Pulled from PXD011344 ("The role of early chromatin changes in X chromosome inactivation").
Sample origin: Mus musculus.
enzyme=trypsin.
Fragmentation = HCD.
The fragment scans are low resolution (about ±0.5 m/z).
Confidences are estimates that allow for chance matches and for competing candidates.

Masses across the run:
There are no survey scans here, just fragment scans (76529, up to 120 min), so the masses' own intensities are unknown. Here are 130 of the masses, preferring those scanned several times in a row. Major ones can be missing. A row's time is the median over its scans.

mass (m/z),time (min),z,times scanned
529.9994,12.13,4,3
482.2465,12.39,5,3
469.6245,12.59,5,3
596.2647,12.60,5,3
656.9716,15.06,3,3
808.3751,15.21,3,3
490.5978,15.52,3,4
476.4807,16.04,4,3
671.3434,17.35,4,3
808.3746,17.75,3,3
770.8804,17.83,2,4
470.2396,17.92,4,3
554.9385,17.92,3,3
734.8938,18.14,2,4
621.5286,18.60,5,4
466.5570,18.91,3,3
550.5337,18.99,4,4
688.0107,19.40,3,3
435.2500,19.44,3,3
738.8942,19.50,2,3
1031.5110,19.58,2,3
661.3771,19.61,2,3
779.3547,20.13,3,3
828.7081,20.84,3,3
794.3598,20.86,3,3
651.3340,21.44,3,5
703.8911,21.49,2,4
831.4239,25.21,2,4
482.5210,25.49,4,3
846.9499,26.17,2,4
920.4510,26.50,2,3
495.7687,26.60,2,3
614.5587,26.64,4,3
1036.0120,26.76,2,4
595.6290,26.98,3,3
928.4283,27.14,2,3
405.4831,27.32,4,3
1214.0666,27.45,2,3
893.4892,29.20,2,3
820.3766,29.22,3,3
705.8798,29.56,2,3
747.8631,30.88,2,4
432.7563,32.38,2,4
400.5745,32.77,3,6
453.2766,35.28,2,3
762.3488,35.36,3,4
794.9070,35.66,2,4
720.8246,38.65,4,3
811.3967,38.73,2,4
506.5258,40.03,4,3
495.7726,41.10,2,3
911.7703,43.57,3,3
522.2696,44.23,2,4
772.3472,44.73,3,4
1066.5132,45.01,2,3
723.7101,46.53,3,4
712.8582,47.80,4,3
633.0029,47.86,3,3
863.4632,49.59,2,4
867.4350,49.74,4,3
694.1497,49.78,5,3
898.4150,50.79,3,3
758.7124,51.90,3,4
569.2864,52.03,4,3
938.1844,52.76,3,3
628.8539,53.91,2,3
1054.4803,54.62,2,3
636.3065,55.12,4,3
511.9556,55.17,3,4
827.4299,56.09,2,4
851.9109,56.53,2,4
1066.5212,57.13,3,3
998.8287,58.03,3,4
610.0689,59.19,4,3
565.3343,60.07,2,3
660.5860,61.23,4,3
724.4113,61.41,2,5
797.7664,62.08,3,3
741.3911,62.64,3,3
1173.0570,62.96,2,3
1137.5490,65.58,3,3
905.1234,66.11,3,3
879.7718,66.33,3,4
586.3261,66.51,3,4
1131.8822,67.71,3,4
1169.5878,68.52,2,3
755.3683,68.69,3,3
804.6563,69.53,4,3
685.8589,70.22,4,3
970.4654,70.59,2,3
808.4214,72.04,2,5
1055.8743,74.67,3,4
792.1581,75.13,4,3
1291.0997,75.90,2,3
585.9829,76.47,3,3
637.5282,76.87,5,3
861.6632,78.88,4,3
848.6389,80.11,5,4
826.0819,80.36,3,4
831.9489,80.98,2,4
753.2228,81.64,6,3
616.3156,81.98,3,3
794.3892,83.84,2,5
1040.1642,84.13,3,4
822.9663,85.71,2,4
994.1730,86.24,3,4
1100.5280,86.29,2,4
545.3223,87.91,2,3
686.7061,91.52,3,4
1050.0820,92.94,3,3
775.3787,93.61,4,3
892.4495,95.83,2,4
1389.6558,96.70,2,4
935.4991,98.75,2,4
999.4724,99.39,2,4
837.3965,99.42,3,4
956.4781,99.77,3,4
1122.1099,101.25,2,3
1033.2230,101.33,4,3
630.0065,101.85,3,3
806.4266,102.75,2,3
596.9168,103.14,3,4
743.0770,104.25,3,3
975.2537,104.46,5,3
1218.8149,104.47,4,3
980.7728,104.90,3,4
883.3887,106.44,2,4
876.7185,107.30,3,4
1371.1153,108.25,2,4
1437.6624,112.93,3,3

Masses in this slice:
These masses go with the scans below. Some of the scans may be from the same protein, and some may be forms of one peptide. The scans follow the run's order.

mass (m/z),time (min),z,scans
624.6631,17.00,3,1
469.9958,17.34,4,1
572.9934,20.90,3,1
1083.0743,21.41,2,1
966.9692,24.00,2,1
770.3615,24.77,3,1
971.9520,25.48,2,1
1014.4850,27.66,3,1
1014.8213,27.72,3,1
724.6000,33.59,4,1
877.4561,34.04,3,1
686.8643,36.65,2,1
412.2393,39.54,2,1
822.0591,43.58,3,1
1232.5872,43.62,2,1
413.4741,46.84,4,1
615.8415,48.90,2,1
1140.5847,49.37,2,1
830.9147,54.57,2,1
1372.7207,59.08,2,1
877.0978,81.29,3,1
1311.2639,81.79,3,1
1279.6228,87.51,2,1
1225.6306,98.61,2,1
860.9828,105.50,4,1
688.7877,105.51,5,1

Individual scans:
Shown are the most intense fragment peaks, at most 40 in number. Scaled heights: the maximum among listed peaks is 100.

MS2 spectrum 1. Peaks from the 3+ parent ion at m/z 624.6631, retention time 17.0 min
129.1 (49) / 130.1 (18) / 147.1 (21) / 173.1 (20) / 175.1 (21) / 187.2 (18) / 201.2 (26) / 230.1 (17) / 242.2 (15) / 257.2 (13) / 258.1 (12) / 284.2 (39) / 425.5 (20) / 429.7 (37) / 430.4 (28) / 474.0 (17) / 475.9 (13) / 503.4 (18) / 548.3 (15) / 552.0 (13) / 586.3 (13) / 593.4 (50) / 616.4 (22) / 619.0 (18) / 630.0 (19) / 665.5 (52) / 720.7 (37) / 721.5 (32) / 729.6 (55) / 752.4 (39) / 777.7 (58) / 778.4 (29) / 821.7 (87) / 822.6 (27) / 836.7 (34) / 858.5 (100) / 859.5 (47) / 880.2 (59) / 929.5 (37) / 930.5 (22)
Match: ISTLQANSQAPEESIKR [almost certain, 99%]
Protein: FH1/FH2 domain-containing protein 3 (Fhod3, Q76LL6)
Peak identities: 173.1 (a2), 175.1 (y1), 201.2 (b2), 284.2 (b3-18), 429.7 (y7^2), 503.4 (y4), 586.3 (a6), 619.0 (prec-18^3), 630.0 (y11^2), 665.5 (y12^2), 729.6 (y13^2), 836.7 (y15^2), 858.5 (y7), 859.5 (y7 iso1), 880.2 (y16^2), 929.5 (y8), 930.5 (y8 iso1)

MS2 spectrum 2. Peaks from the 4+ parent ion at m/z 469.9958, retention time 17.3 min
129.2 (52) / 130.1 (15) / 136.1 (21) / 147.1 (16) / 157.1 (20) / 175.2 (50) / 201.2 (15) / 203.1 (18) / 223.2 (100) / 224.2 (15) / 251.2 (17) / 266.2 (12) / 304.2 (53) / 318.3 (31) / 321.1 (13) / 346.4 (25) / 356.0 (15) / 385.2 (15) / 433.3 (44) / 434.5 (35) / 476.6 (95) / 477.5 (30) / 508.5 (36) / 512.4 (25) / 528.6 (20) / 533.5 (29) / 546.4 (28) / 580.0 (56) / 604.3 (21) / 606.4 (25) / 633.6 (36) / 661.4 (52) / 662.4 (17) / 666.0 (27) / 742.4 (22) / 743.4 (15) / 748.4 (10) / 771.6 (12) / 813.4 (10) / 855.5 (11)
Match: unidentified

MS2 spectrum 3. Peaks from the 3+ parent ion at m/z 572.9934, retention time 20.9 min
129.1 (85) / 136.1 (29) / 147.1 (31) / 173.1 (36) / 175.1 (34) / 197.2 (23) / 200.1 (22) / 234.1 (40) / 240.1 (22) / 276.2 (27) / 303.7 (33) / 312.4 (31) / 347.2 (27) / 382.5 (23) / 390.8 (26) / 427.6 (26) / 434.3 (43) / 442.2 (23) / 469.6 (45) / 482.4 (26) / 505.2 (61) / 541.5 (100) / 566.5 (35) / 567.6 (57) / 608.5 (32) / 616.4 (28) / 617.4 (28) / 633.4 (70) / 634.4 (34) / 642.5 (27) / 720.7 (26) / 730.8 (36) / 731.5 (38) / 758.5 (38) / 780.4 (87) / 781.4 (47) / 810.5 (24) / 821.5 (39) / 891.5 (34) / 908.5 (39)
Match: KKPPSISAQFQASLSK [almost certain, 99%]
Protein: Unconventional myosin-IXa (Myo9a, Q8C170)
Peak identities: 129.1 (y1-18 or b2^2), 147.1 (y1), 234.1 (y2), 347.2 (y3), 390.8 (y7^2), 434.3 (y4), 469.6 (b9^2), 505.2 (y5), 616.4 (y6-17), 633.4 (y6), 634.4 (y6 iso1), 642.5 (b12^2), 730.8 (y14^2), 780.4 (y7), 781.4 (y7 iso1), 908.5 (y8)

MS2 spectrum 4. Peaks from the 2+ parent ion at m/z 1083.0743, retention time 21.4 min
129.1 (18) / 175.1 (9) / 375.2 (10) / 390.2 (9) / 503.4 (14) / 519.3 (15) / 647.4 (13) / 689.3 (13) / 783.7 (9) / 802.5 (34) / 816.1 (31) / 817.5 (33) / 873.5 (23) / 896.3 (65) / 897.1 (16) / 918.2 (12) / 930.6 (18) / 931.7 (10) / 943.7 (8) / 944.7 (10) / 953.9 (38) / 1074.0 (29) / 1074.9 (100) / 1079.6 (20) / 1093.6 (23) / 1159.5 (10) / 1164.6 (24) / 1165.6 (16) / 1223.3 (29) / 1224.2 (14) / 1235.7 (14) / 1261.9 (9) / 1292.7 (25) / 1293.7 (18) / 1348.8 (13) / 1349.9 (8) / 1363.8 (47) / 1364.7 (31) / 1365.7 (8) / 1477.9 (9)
Match: EPHMKHTLRFQLSGQSIR [about even, 60%]
Protein: Centrosomal protein 192 (Cep192, E9Q4Y4), if the peptide is right
Peak identities: 175.1 (y1), 375.2 (y3), 503.4 (y4), 647.4 (y6), 896.3 (b15^2), 1074.0 (prec-18^2), 1074.9 (prec-17^2)

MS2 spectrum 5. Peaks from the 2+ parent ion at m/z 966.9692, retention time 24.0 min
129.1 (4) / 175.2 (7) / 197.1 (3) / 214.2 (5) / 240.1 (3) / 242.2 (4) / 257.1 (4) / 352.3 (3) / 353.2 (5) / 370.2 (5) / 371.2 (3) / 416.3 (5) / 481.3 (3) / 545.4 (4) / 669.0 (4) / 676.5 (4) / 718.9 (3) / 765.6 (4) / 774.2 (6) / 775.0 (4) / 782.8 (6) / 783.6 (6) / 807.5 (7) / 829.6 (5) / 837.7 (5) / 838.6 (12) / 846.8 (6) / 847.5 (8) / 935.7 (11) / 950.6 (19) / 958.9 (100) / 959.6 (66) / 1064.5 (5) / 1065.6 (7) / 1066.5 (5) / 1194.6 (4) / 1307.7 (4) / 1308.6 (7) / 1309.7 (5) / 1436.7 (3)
Match: QLQQQNEKEMMEQIR [almost certain, 99%]
Protein: Unconventional myosin-IXa (Myo9a, Q8C170)
Peak identities: 175.2 (y1), 214.2 (a2), 242.2 (b2), 352.3 (b3-18), 353.2 (b3-17), 370.2 (b3), 416.3 (y3), 481.3 (b4-17), 545.4 (y4), 676.5 (y5), 807.5 (y6), 958.9 (prec-17^2), 1064.5 (y8), 1307.7 (y10)

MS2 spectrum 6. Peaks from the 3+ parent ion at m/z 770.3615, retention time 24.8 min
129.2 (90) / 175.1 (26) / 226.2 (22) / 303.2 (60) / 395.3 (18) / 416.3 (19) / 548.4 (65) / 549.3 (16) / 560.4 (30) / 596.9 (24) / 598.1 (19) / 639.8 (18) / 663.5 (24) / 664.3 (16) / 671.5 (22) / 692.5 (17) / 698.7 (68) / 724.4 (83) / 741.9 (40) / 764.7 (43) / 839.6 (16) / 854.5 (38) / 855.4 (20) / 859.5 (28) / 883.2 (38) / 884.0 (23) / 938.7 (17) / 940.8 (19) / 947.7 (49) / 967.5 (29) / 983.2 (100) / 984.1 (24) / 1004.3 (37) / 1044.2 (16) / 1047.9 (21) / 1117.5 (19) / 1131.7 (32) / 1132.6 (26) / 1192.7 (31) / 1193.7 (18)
Match: SEKAEGEEEQPKLYSWDQR [almost certain, 99%]
Protein: Protein XRP2 (Rp2, Q9EPK2)
Peak identities: 175.1 (y1), 303.2 (y2), 416.3 (b4), 548.4 (y8^2), 596.9 (y9^2), 698.7 (y17^3), 764.7 (prec-18^3), 854.5 (y6 or y13^2), 883.2 (y14^2), 938.7 (y15-18^2), 947.7 (y15^2), 967.5 (y7), 983.2 (y16^2), 1004.3 (b17^2), 1117.5 (b10), 1192.7 (y9), 1193.7 (y9 iso1)

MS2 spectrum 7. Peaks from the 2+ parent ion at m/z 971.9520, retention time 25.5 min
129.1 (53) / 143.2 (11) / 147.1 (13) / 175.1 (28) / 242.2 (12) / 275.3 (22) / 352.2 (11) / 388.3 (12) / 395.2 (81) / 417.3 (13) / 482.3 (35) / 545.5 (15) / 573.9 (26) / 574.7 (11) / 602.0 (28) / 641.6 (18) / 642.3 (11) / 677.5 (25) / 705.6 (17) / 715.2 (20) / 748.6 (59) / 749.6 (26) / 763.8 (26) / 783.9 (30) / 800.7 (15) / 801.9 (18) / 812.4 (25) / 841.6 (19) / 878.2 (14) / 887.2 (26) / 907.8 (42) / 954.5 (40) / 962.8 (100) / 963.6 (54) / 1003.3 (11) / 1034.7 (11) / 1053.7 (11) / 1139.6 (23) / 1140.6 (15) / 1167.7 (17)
Match: GIMDEDDACGRQYTLKK [highly likely, 90%]
Protein: Junction plakoglobin (Jup, Q02257)
Peak identities: 129.1 (y1-18), 143.2 (a2), 147.1 (y1), 275.3 (y2), 388.3 (y3), 417.3 (b4), 763.8 (y13^2), 887.2 (y15^2), 962.8 (prec-18^2), 1167.7 (y10)

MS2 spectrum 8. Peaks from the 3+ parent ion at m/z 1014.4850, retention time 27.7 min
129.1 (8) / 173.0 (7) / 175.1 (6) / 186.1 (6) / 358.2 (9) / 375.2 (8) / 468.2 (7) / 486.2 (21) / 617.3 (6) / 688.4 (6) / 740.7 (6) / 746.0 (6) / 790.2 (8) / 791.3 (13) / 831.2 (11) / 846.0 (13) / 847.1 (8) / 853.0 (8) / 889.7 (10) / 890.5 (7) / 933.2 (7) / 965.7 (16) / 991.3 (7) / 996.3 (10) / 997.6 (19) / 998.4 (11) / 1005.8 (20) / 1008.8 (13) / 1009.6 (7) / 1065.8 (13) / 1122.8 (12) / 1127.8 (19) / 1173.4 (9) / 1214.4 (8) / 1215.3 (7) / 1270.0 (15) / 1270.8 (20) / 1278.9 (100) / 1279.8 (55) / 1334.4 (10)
Match: ATGQQPNTNGGQNLGLQNTEQVCAGQKER [almost certain, 99%]
Protein: Ankrd35 protein (Ankrd35, A6H648)
Peak identities: 173.0 (b2), 175.1 (y1), 358.2 (b4), 468.2 (b5-18), 486.2 (b5), 617.3 (y5), 688.4 (y6), 746.0 (y13^2), 791.3 (y7), 831.2 (y15^2), 853.0 (y24^3), 1065.8 (y20^2), 1122.8 (y21^2), 1173.4 (y22^2), 1270.0 (y24-18^2 or y24-17^2), 1278.9 (y24^2)

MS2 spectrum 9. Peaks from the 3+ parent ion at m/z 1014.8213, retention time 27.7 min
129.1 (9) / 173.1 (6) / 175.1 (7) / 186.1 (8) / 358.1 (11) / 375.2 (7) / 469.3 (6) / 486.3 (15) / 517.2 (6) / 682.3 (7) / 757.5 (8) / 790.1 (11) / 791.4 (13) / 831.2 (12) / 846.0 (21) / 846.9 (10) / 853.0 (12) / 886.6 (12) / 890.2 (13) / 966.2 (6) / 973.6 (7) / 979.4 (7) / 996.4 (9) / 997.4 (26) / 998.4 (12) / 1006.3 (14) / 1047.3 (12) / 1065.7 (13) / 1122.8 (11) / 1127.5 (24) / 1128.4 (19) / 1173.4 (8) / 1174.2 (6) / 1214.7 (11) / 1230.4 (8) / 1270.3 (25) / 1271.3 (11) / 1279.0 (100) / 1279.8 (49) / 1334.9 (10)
Match: ATGQQPNTNGGQNLGLQNTEQVCAGQKER at M+1 [more likely than not, 70%] or ATGQQPNTN(deam)GGQNLGLQNTEQVCAGQKER [less likely, 15%]
Protein: Ankrd35 protein (Ankrd35, A6H648), if the peptide is right
Peak identities (best match): 173.1 (b2), 175.1 (y1), 358.1 (b4), 469.3 (b5-17), 486.3 (b5), 791.4 (y7), 831.2 (y15^2), 853.0 (y24^3), 1065.7 (y20^2), 1122.8 (y21^2), 1173.4 (y22^2), 1230.4 (y23^2), 1279.0 (y24^2)

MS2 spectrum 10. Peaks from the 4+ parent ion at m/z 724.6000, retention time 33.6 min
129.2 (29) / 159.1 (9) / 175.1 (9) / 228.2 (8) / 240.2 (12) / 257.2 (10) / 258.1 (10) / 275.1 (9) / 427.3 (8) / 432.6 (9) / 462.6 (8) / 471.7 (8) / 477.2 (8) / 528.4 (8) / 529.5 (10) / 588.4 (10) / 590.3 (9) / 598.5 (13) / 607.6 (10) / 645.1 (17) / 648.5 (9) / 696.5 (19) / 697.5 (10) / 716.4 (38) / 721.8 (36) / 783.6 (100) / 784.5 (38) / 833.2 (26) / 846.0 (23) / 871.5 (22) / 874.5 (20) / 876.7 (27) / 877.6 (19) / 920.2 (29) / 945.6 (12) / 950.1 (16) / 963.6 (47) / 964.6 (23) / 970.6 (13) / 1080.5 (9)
Match: KQPDSLDSVSSSVSSCLSNTTSSHGTRK [highly likely, 90%]
Protein: Unconventional myosin-IXa (Myo9a, Q8C170)
Peak identities: 129.2 (y1-18 or b2^2), 240.2 (b2-17), 257.2 (b2), 427.3 (b8-18^2), 528.4 (a5), 529.5 (b10^2), 588.4 (y11^2), 598.5 (y5), 645.1 (y12^2), 696.5 (y13^2), 783.6 (y15^2), 833.2 (y16^2), 871.5 (b8), 876.7 (y17^2), 920.2 (y18^2), 963.6 (y19^2), 970.6 (b9)

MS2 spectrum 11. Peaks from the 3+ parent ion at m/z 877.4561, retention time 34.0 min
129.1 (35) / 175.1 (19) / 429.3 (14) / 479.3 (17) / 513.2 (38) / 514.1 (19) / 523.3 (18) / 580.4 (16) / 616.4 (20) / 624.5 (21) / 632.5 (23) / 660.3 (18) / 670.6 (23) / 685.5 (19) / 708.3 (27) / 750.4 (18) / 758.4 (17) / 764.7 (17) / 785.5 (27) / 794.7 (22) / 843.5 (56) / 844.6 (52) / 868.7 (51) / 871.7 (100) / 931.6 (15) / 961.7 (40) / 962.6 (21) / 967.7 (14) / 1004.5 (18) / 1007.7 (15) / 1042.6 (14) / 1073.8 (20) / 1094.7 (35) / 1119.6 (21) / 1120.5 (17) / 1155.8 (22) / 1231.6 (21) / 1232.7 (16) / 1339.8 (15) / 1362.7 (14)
Match: QSRLPASNTSLLDKDGIFAHSASSK [highly likely, 90%]
Protein: Unconventional myosin-IXa (Myo9a, Q8C170)
Peak identities: 129.1 (y1-18), 479.3 (y5), 616.4 (y6), 624.5 (y12^2), 660.3 (y19^3), 871.7 (prec-18^3), 1004.5 (y10), 1042.6 (b10), 1073.8 (y21^2), 1119.6 (y11), 1120.5 (y11 iso1), 1155.8 (b22^2 or b11), 1362.7 (y13)

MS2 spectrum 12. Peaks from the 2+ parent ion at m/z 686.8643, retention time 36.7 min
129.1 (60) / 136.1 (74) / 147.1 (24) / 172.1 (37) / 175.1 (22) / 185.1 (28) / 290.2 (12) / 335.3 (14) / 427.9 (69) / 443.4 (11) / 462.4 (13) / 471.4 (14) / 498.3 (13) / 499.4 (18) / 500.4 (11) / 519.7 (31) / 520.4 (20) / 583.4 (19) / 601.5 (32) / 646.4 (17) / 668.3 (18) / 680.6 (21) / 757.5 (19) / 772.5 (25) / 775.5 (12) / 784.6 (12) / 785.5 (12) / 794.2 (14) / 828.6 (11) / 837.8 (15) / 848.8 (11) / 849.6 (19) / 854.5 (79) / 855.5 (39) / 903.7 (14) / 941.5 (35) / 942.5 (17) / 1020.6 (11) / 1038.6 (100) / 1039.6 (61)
Match: GNYPSPSSPVIVR [almost certain, 99%]
Protein: Unconventional myosin-IXa (Myo9a, Q8C170)
Peak identities: 136.1 (imm Y), 172.1 (b2), 175.1 (y1), 335.3 (b3), 427.9 (y8^2), 462.4 (y9-18^2), 471.4 (y9^2), 519.7 (y10^2), 583.4 (y5), 601.5 (y11^2), 757.5 (y7), 854.5 (y8), 855.5 (y8 iso1), 941.5 (y9), 942.5 (y9 iso1), 1020.6 (y10-18), 1038.6 (y10), 1039.6 (y10 iso1)

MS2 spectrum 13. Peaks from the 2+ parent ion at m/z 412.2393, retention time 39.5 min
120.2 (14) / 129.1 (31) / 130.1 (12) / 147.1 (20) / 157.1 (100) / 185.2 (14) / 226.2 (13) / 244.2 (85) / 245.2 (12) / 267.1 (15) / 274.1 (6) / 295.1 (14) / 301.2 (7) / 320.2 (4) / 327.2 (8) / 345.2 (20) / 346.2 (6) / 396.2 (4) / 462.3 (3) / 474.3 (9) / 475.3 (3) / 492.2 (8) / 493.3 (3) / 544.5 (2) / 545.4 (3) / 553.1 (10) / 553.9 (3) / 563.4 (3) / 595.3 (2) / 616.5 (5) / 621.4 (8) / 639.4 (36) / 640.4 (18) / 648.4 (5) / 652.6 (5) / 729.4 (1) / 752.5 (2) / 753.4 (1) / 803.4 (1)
Match: AIFFTPK [almost certain, 99%]
Protein: Unconventional myosin-IXa (Myo9a, Q8C170)
Peak identities: 120.2 (imm F), 129.1 (y1-18), 147.1 (y1), 157.1 (a2), 185.2 (b2), 226.2 (y2-18), 244.2 (y2), 320.2 (y5^2), 327.2 (y3-18), 345.2 (y3), 462.3 (b4-17), 474.3 (y4-18), 492.2 (y4), 493.3 (y4 iso1), 621.4 (y5-18), 639.4 (y5), 640.4 (y5 iso1), 752.5 (y6)

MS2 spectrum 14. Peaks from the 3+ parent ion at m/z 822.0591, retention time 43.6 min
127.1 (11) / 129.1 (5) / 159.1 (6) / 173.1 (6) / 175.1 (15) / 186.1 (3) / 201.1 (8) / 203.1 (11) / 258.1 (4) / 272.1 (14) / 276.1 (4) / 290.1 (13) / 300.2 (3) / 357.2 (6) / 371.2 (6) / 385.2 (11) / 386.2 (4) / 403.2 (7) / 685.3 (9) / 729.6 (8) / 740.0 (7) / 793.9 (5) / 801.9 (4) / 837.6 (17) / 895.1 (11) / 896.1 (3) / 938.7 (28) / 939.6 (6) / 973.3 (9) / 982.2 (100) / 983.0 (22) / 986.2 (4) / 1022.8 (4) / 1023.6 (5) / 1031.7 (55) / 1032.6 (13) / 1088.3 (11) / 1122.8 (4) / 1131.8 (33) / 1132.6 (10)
Match: AMSLVSSDSEGEQNELRNLQEK [highly likely, 90%]
Protein: Inositol 1,4,5-trisphosphate-gated calcium channel ITPR1 (Itpr1, P11881)
Peak identities: 129.1 (y1-18), 175.1 (a2), 203.1 (b2), 258.1 (y2-18), 272.1 (b3-18), 276.1 (y2), 290.1 (b3), 385.2 (b4-18), 403.2 (b4), 729.6 (y12^2), 793.9 (y13^2), 837.6 (y14^2), 895.1 (y15^2), 938.7 (y16^2), 973.3 (y17-18^2 or y17-17^2), 982.2 (y17^2), 1031.7 (y18^2), 1088.3 (y19^2), 1131.8 (y20^2)

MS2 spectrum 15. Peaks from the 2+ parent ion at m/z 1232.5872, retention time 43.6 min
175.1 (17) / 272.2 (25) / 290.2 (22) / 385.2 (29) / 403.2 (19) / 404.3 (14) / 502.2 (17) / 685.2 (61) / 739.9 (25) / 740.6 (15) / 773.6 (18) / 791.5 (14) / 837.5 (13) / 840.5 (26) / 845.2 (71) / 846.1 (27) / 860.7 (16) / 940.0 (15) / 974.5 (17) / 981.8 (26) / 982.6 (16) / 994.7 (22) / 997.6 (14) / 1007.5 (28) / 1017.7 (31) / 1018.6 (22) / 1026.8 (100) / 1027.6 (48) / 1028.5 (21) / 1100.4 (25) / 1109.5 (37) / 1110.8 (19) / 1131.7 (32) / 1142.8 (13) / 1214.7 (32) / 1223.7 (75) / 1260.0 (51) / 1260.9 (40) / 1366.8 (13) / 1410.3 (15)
The same neutral mass as scan 14, in a different charge state and at about the same time. Shared peaks include scan 14's b3, b4, y14^2 and y20^2.
Match: AMSLVSSDSEGEQNELRNLQEK [highly likely, 90%]
Protein: Inositol 1,4,5-trisphosphate-gated calcium channel ITPR1 (Itpr1, P11881)
Peak identities: 175.1 (a2), 272.2 (b3-18), 290.2 (b3), 385.2 (b4-18), 403.2 (b4), 502.2 (b5), 791.5 (b8), 837.5 (y14^2), 974.5 (b18^2), 1007.5 (b10), 1131.7 (y20^2), 1223.7 (prec-18^2)

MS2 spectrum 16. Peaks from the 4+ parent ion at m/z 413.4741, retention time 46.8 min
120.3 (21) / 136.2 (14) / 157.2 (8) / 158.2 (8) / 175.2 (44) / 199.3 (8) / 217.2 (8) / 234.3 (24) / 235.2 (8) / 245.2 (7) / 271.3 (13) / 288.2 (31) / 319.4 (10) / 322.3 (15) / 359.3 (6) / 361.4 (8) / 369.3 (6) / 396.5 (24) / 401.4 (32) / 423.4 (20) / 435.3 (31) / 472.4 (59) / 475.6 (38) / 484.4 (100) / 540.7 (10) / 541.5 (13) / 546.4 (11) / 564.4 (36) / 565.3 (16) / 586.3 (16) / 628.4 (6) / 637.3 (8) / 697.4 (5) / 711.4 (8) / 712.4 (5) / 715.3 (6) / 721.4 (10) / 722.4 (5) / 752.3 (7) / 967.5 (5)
Match: NTDHMRPDIVALLR [almost certain, 99%]
Protein: Unconventional myosin-IXa (Myo9a, Q8C170)
Peak identities: 157.2 (y1-18), 175.2 (y1), 199.3 (b2-17), 271.3 (y2-17), 288.2 (y2), 401.4 (y3), 472.4 (y4), 484.4 (b8^2), 540.7 (b9^2), 967.5 (b8)

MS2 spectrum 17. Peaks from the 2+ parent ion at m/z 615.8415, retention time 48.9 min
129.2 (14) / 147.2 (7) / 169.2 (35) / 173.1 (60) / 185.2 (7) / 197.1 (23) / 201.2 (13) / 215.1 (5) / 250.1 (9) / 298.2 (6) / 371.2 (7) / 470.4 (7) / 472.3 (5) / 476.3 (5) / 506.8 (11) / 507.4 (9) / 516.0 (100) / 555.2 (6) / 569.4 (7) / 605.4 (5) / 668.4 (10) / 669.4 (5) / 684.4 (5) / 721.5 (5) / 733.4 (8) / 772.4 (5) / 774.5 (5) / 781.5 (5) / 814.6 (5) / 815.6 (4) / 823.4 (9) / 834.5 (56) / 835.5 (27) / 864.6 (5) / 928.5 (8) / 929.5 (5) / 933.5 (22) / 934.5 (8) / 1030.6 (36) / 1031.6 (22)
Match: SIPVTQELICK [almost certain, 99%]
Protein: Inositol 1,4,5-trisphosphate-gated calcium channel ITPR1 (Itpr1, P11881)
Peak identities: 129.2 (y1-18), 147.2 (y1), 173.1 (a2), 201.2 (b2), 250.1 (y2), 298.2 (b3), 470.4 (a5), 476.3 (y4), 506.8 (y9-18^2), 516.0 (y9^2), 605.4 (y5), 733.4 (y6), 834.5 (y7), 835.5 (y7 iso1), 933.5 (y8), 934.5 (y8 iso1), 1030.6 (y9), 1031.6 (y9 iso1)

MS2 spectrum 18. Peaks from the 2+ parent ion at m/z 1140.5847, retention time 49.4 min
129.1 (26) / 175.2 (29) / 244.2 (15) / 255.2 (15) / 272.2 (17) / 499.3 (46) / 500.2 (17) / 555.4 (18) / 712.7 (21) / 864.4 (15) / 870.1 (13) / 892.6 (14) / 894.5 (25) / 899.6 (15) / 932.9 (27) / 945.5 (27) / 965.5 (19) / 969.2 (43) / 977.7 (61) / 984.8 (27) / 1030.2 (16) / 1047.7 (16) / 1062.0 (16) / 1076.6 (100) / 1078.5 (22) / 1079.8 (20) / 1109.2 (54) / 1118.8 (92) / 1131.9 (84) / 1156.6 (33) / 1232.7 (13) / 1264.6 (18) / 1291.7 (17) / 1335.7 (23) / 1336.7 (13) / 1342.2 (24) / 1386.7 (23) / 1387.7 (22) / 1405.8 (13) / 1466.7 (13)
Match: TIEQSRTEASVLAPSFYQPR [highly likely, 90%]
Protein: Unconventional myosin-IXa (Myo9a, Q8C170)
Peak identities: 175.2 (y1), 255.2 (y2-17), 272.2 (y2), 894.5 (y7), 945.5 (b8), 965.5 (y8), 969.2 (y17^2), 1078.5 (y9), 1131.9 (prec-18^2), 1264.6 (y11), 1335.7 (y12), 1336.7 (y12 iso1), 1386.7 (b13), 1387.7 (b13 iso1), 1466.7 (b14-17)

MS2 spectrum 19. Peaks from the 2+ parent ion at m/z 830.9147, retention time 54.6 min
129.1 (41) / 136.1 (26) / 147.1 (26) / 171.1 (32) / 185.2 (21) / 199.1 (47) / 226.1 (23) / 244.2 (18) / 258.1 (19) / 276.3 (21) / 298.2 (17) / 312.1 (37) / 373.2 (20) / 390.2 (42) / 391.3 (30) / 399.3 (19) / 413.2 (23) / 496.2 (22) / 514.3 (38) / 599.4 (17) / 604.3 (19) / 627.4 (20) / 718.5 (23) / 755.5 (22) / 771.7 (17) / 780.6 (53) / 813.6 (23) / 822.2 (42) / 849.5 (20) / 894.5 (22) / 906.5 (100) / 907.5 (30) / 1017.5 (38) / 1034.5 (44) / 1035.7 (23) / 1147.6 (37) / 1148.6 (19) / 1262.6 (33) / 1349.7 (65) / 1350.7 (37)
Match: TPLSDLQGMNTLNEK [almost certain, 99%]
Protein: Unconventional myosin-IXa (Myo9a, Q8C170)
Peak identities: 129.1 (y1-18), 147.1 (y1), 171.1 (a2), 199.1 (b2), 258.1 (y2-18), 276.3 (y2), 312.1 (b3), 373.2 (y3-17), 390.2 (y3), 399.3 (b4), 496.2 (b5-18), 514.3 (b5), 599.4 (a6), 604.3 (y5), 627.4 (b6), 718.5 (y6), 755.5 (b7), 780.6 (y14^2), 822.2 (prec-18^2), 849.5 (y7), 906.5 (y8), 907.5 (y8 iso1), 1017.5 (y9-17), 1034.5 (y9), 1035.7 (y9 iso1), 1147.6 (y10), 1148.6 (y10 iso1), 1262.6 (y11), 1349.7 (y12), 1350.7 (y12 iso1)

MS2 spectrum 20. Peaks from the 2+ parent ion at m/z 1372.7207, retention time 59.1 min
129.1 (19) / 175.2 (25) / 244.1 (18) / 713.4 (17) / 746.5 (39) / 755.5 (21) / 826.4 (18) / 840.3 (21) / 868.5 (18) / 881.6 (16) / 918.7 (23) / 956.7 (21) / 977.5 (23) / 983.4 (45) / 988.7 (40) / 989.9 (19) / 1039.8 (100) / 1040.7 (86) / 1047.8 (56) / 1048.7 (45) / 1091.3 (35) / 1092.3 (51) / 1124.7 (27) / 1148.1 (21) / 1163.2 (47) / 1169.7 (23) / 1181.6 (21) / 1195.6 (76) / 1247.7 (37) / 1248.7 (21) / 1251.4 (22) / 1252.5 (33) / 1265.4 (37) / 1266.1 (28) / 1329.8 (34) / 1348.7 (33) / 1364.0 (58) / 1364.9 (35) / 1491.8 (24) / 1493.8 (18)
Match: SKPESLILDEGELKISSPNTFTNPK [highly likely, 90%]
Protein: Unconventional myosin-IXa (Myo9a, Q8C170)
Peak identities: 129.1 (y1-18), 244.1 (y2), 755.5 (b7), 840.3 (a8), 868.5 (b8), 881.6 (y16^2), 918.7 (y8), 983.4 (b9), 1092.3 (y10), 1169.7 (b11), 1251.4 (b23^2), 1265.4 (y23^2), 1364.0 (prec-18^2)

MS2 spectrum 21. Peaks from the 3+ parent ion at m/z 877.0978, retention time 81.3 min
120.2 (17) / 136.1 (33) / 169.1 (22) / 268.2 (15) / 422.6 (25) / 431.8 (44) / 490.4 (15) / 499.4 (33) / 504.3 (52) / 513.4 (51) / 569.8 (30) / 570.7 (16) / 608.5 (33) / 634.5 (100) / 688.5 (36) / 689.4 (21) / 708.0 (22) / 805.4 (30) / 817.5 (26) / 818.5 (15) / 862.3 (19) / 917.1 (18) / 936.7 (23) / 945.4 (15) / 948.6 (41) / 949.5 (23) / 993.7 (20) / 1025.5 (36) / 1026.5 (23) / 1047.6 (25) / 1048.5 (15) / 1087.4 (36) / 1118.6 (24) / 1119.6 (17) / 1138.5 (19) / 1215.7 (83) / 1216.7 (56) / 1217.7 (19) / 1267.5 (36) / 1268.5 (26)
Match: HQHEENSYIEFPAVMEPAFIIK [highly likely, 90%]
Protein: Unconventional myosin-IXa (Myo9a, Q8C170)
Peak identities: 120.2 (imm F), 136.1 (imm Y), 431.8 (b7^2), 513.4 (b8^2), 569.8 (b9^2), 608.5 (y11^2), 634.5 (b10^2), 688.5 (y6), 689.4 (y6 iso1), 708.0 (b11^2), 817.5 (y7), 818.5 (y7 iso1), 862.3 (b7), 948.6 (y8), 949.5 (y8 iso1), 1025.5 (b8), 1026.5 (b8 iso1), 1047.6 (y9), 1048.5 (y9 iso1), 1118.6 (y10), 1119.6 (y10 iso1), 1138.5 (b9), 1215.7 (y11), 1216.7 (y11 iso1), 1267.5 (b10), 1268.5 (b10 iso1)

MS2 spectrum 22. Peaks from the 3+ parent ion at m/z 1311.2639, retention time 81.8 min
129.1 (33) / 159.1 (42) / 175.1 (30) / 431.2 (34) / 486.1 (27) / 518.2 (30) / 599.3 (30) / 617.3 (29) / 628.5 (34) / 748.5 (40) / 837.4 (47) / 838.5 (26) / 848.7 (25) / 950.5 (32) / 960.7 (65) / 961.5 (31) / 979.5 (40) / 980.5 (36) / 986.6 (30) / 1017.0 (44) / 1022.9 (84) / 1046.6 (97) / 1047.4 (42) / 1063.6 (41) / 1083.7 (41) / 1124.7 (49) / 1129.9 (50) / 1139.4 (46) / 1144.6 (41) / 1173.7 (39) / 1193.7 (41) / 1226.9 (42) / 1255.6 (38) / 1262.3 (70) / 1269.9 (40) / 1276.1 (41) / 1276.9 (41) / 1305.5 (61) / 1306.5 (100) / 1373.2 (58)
Match: WSTELMPEGLQSPHGTPDSESSQGSLELLTCDENQK at M+1 [highly likely, 90%]
Protein: Unconventional myosin-IXa (Myo9a, Q8C170)
Peak identities: 129.1 (y1-18), 159.1 (imm W), 486.1 (b4-18), 518.2 (y4), 599.3 (b5-18), 617.3 (b5), 748.5 (b6), 837.4 (y7), 838.5 (y7 iso1), 950.5 (y8), 986.6 (y28^3), 1017.0 (b19-18^2), 1063.6 (y9), 1144.6 (b10), 1255.6 (b11-17), 1269.9 (b24^2)

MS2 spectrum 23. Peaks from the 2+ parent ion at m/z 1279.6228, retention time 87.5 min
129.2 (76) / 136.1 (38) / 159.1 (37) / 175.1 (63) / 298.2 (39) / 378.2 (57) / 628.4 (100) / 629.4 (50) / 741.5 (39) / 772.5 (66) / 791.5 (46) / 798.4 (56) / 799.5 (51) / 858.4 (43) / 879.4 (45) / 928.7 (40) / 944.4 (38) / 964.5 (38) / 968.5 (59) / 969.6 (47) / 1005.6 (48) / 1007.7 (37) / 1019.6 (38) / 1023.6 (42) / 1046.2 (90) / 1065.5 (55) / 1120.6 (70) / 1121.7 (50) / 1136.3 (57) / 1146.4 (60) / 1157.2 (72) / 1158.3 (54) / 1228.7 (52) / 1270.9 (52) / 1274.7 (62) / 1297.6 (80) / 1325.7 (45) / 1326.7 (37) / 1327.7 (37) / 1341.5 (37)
Match: no confident match

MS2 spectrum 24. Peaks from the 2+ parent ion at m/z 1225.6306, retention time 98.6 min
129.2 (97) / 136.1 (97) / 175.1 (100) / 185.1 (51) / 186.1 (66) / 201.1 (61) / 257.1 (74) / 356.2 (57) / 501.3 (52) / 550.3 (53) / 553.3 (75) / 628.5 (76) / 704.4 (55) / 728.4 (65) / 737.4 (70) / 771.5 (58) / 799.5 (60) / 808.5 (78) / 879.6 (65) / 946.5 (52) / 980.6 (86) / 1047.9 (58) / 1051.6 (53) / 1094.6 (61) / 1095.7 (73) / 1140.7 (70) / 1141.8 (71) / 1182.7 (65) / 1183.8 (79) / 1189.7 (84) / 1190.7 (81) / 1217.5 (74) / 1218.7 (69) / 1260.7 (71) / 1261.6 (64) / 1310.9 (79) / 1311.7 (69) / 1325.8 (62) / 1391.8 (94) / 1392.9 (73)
Match: NAAVEKDAFIMASAASLLQASWR [highly likely, 90%]
Protein: Unconventional myosin-IXa (Myo9a, Q8C170)
Peak identities: 175.1 (y1), 186.1 (b2), 257.1 (b3), 356.2 (b4), 728.4 (b7), 799.5 (b8), 946.5 (b9), 1189.7 (y11), 1260.7 (y12), 1391.8 (y13), 1392.9 (y13 iso1)

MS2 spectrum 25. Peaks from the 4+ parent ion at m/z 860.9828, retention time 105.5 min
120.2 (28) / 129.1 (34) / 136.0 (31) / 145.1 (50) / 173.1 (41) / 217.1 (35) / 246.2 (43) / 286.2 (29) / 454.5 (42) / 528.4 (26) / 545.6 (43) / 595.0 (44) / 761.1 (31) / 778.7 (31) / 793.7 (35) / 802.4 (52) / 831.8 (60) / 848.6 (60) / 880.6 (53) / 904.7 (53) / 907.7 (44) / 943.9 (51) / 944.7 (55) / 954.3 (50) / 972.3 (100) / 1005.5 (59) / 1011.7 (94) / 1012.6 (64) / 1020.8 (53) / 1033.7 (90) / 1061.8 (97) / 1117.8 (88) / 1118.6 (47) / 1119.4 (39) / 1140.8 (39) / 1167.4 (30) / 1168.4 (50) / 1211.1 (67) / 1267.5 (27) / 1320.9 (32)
Match: LRPLVQAELSVLVDVLHRPELLFPENTDAR at M+1 [highly likely, 90%]
Protein: Inositol 1,4,5-trisphosphate-gated calcium channel ITPR1 (Itpr1, P11881)
Peak identities: 120.2 (imm F), 136.0 (b2^2), 246.2 (y2), 454.5 (b8^2), 778.7 (b7 or y20^3), 793.7 (b21^3), 802.4 (y7), 880.6 (b23^3), 904.7 (y15^2), 907.7 (b8), 954.3 (y16^2), 1011.7 (y17^2), 1117.8 (y19^2), 1167.4 (y20^2), 1211.1 (y21^2), 1267.5 (y22^2)

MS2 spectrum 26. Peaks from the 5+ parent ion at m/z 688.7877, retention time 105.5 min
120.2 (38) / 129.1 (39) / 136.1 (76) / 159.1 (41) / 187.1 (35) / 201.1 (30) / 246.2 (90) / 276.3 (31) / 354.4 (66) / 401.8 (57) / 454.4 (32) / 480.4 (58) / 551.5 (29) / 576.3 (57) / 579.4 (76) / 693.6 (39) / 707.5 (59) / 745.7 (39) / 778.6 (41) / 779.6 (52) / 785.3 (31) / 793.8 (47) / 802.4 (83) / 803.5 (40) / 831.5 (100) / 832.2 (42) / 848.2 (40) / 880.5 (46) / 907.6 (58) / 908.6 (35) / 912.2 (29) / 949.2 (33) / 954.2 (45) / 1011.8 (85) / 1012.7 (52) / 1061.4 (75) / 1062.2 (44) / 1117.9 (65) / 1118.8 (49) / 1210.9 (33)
Match: LRPLVQAELSVLVDVLHRPELLFPENTDAR [almost certain, 99%]
Protein: Inositol 1,4,5-trisphosphate-gated calcium channel ITPR1 (Itpr1, P11881)
Peak identities: 120.2 (imm F), 246.2 (y2), 354.4 (b6^2), 401.8 (y7^2), 454.4 (b8^2), 480.4 (b4), 551.5 (a5), 576.3 (y5), 579.4 (b5), 707.5 (b6), 745.7 (y19^3), 778.6 (b7), 779.6 (y13^2), 793.8 (b21^3), 802.4 (y7), 803.5 (y7 iso1), 831.5 (b22^3), 848.2 (y14^2), 880.5 (b23^3), 907.6 (b8), 908.6 (b8 iso1), 912.2 (y24^3), 954.2 (y16^2), 1011.8 (y17^2), 1061.4 (y18^2), 1117.9 (y19^2), 1210.9 (y21^2)

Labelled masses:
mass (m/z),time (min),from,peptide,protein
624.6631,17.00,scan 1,ISTLQANSQAPEESIKR,Fhod3
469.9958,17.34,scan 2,unlabelled,-
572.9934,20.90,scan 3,KKPPSISAQFQASLSK,Myo9a
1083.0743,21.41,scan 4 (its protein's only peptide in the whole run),EPHMKHTLRFQLSGQSIR (uncertain),"Cep192, if the peptide is right (rests on one peptide)"
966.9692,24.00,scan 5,QLQQQNEKEMMEQIR,Myo9a
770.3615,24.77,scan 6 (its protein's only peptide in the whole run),SEKAEGEEEQPKLYSWDQR,Rp2 (rests on one peptide)
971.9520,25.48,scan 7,GIMDEDDACGRQYTLKK,Jup
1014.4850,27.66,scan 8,ATGQQPNTNGGQNLGLQNTEQVCAGQKER,Ankrd35
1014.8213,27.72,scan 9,ATGQQPNTNGGQNLGLQNTEQVCAGQKER at M+1 (uncertain),"Ankrd35, if the peptide is right"
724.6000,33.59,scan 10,KQPDSLDSVSSSVSSCLSNTTSSHGTRK,Myo9a
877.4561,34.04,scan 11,QSRLPASNTSLLDKDGIFAHSASSK,Myo9a
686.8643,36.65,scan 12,GNYPSPSSPVIVR,Myo9a
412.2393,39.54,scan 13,AIFFTPK,Myo9a
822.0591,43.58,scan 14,AMSLVSSDSEGEQNELRNLQEK,Itpr1
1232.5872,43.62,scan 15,AMSLVSSDSEGEQNELRNLQEK,Itpr1
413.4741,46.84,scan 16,NTDHMRPDIVALLR,Myo9a
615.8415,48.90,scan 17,SIPVTQELICK,Itpr1
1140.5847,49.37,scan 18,TIEQSRTEASVLAPSFYQPR,Myo9a
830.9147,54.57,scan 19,TPLSDLQGMNTLNEK,Myo9a
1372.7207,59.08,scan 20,SKPESLILDEGELKISSPNTFTNPK,Myo9a
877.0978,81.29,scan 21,HQHEENSYIEFPAVMEPAFIIK,Myo9a
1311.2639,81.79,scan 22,WSTELMPEGLQSPHGTPDSESSQGSLELLTCDENQK at M+1,Myo9a
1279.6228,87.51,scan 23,unlabelled,-
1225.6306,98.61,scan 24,NAAVEKDAFIMASAASLLQASWR,Myo9a
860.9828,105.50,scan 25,LRPLVQAELSVLVDVLHRPELLFPENTDAR at M+1,Itpr1
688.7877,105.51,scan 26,LRPLVQAELSVLVDVLHRPELLFPENTDAR,Itpr1

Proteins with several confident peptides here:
- Scans 3, 5, 10, 11, 12, 13, 16, 18, 19, 20, 21, 22 and 24: 13 peptides of Unconventional myosin-IXa (Myo9a, Q8C170). These scans cover residues 630-651, 668-681, 776-790, 808-832, 886-901, 1065-1087, 1307-1367, 1510-1524, 1539-1558, 1678-1684, 2289-2301 and 2416-2443 of its 2542 residues.
- Scans 14, 15, 17, 25 and 26: 3 peptides of Inositol 1,4,5-trisphosphate-gated calcium channel ITPR1 (Itpr1, P11881). These scans cover residues 644-654, 1614-1643 and 2679-2700 of its 2749 residues.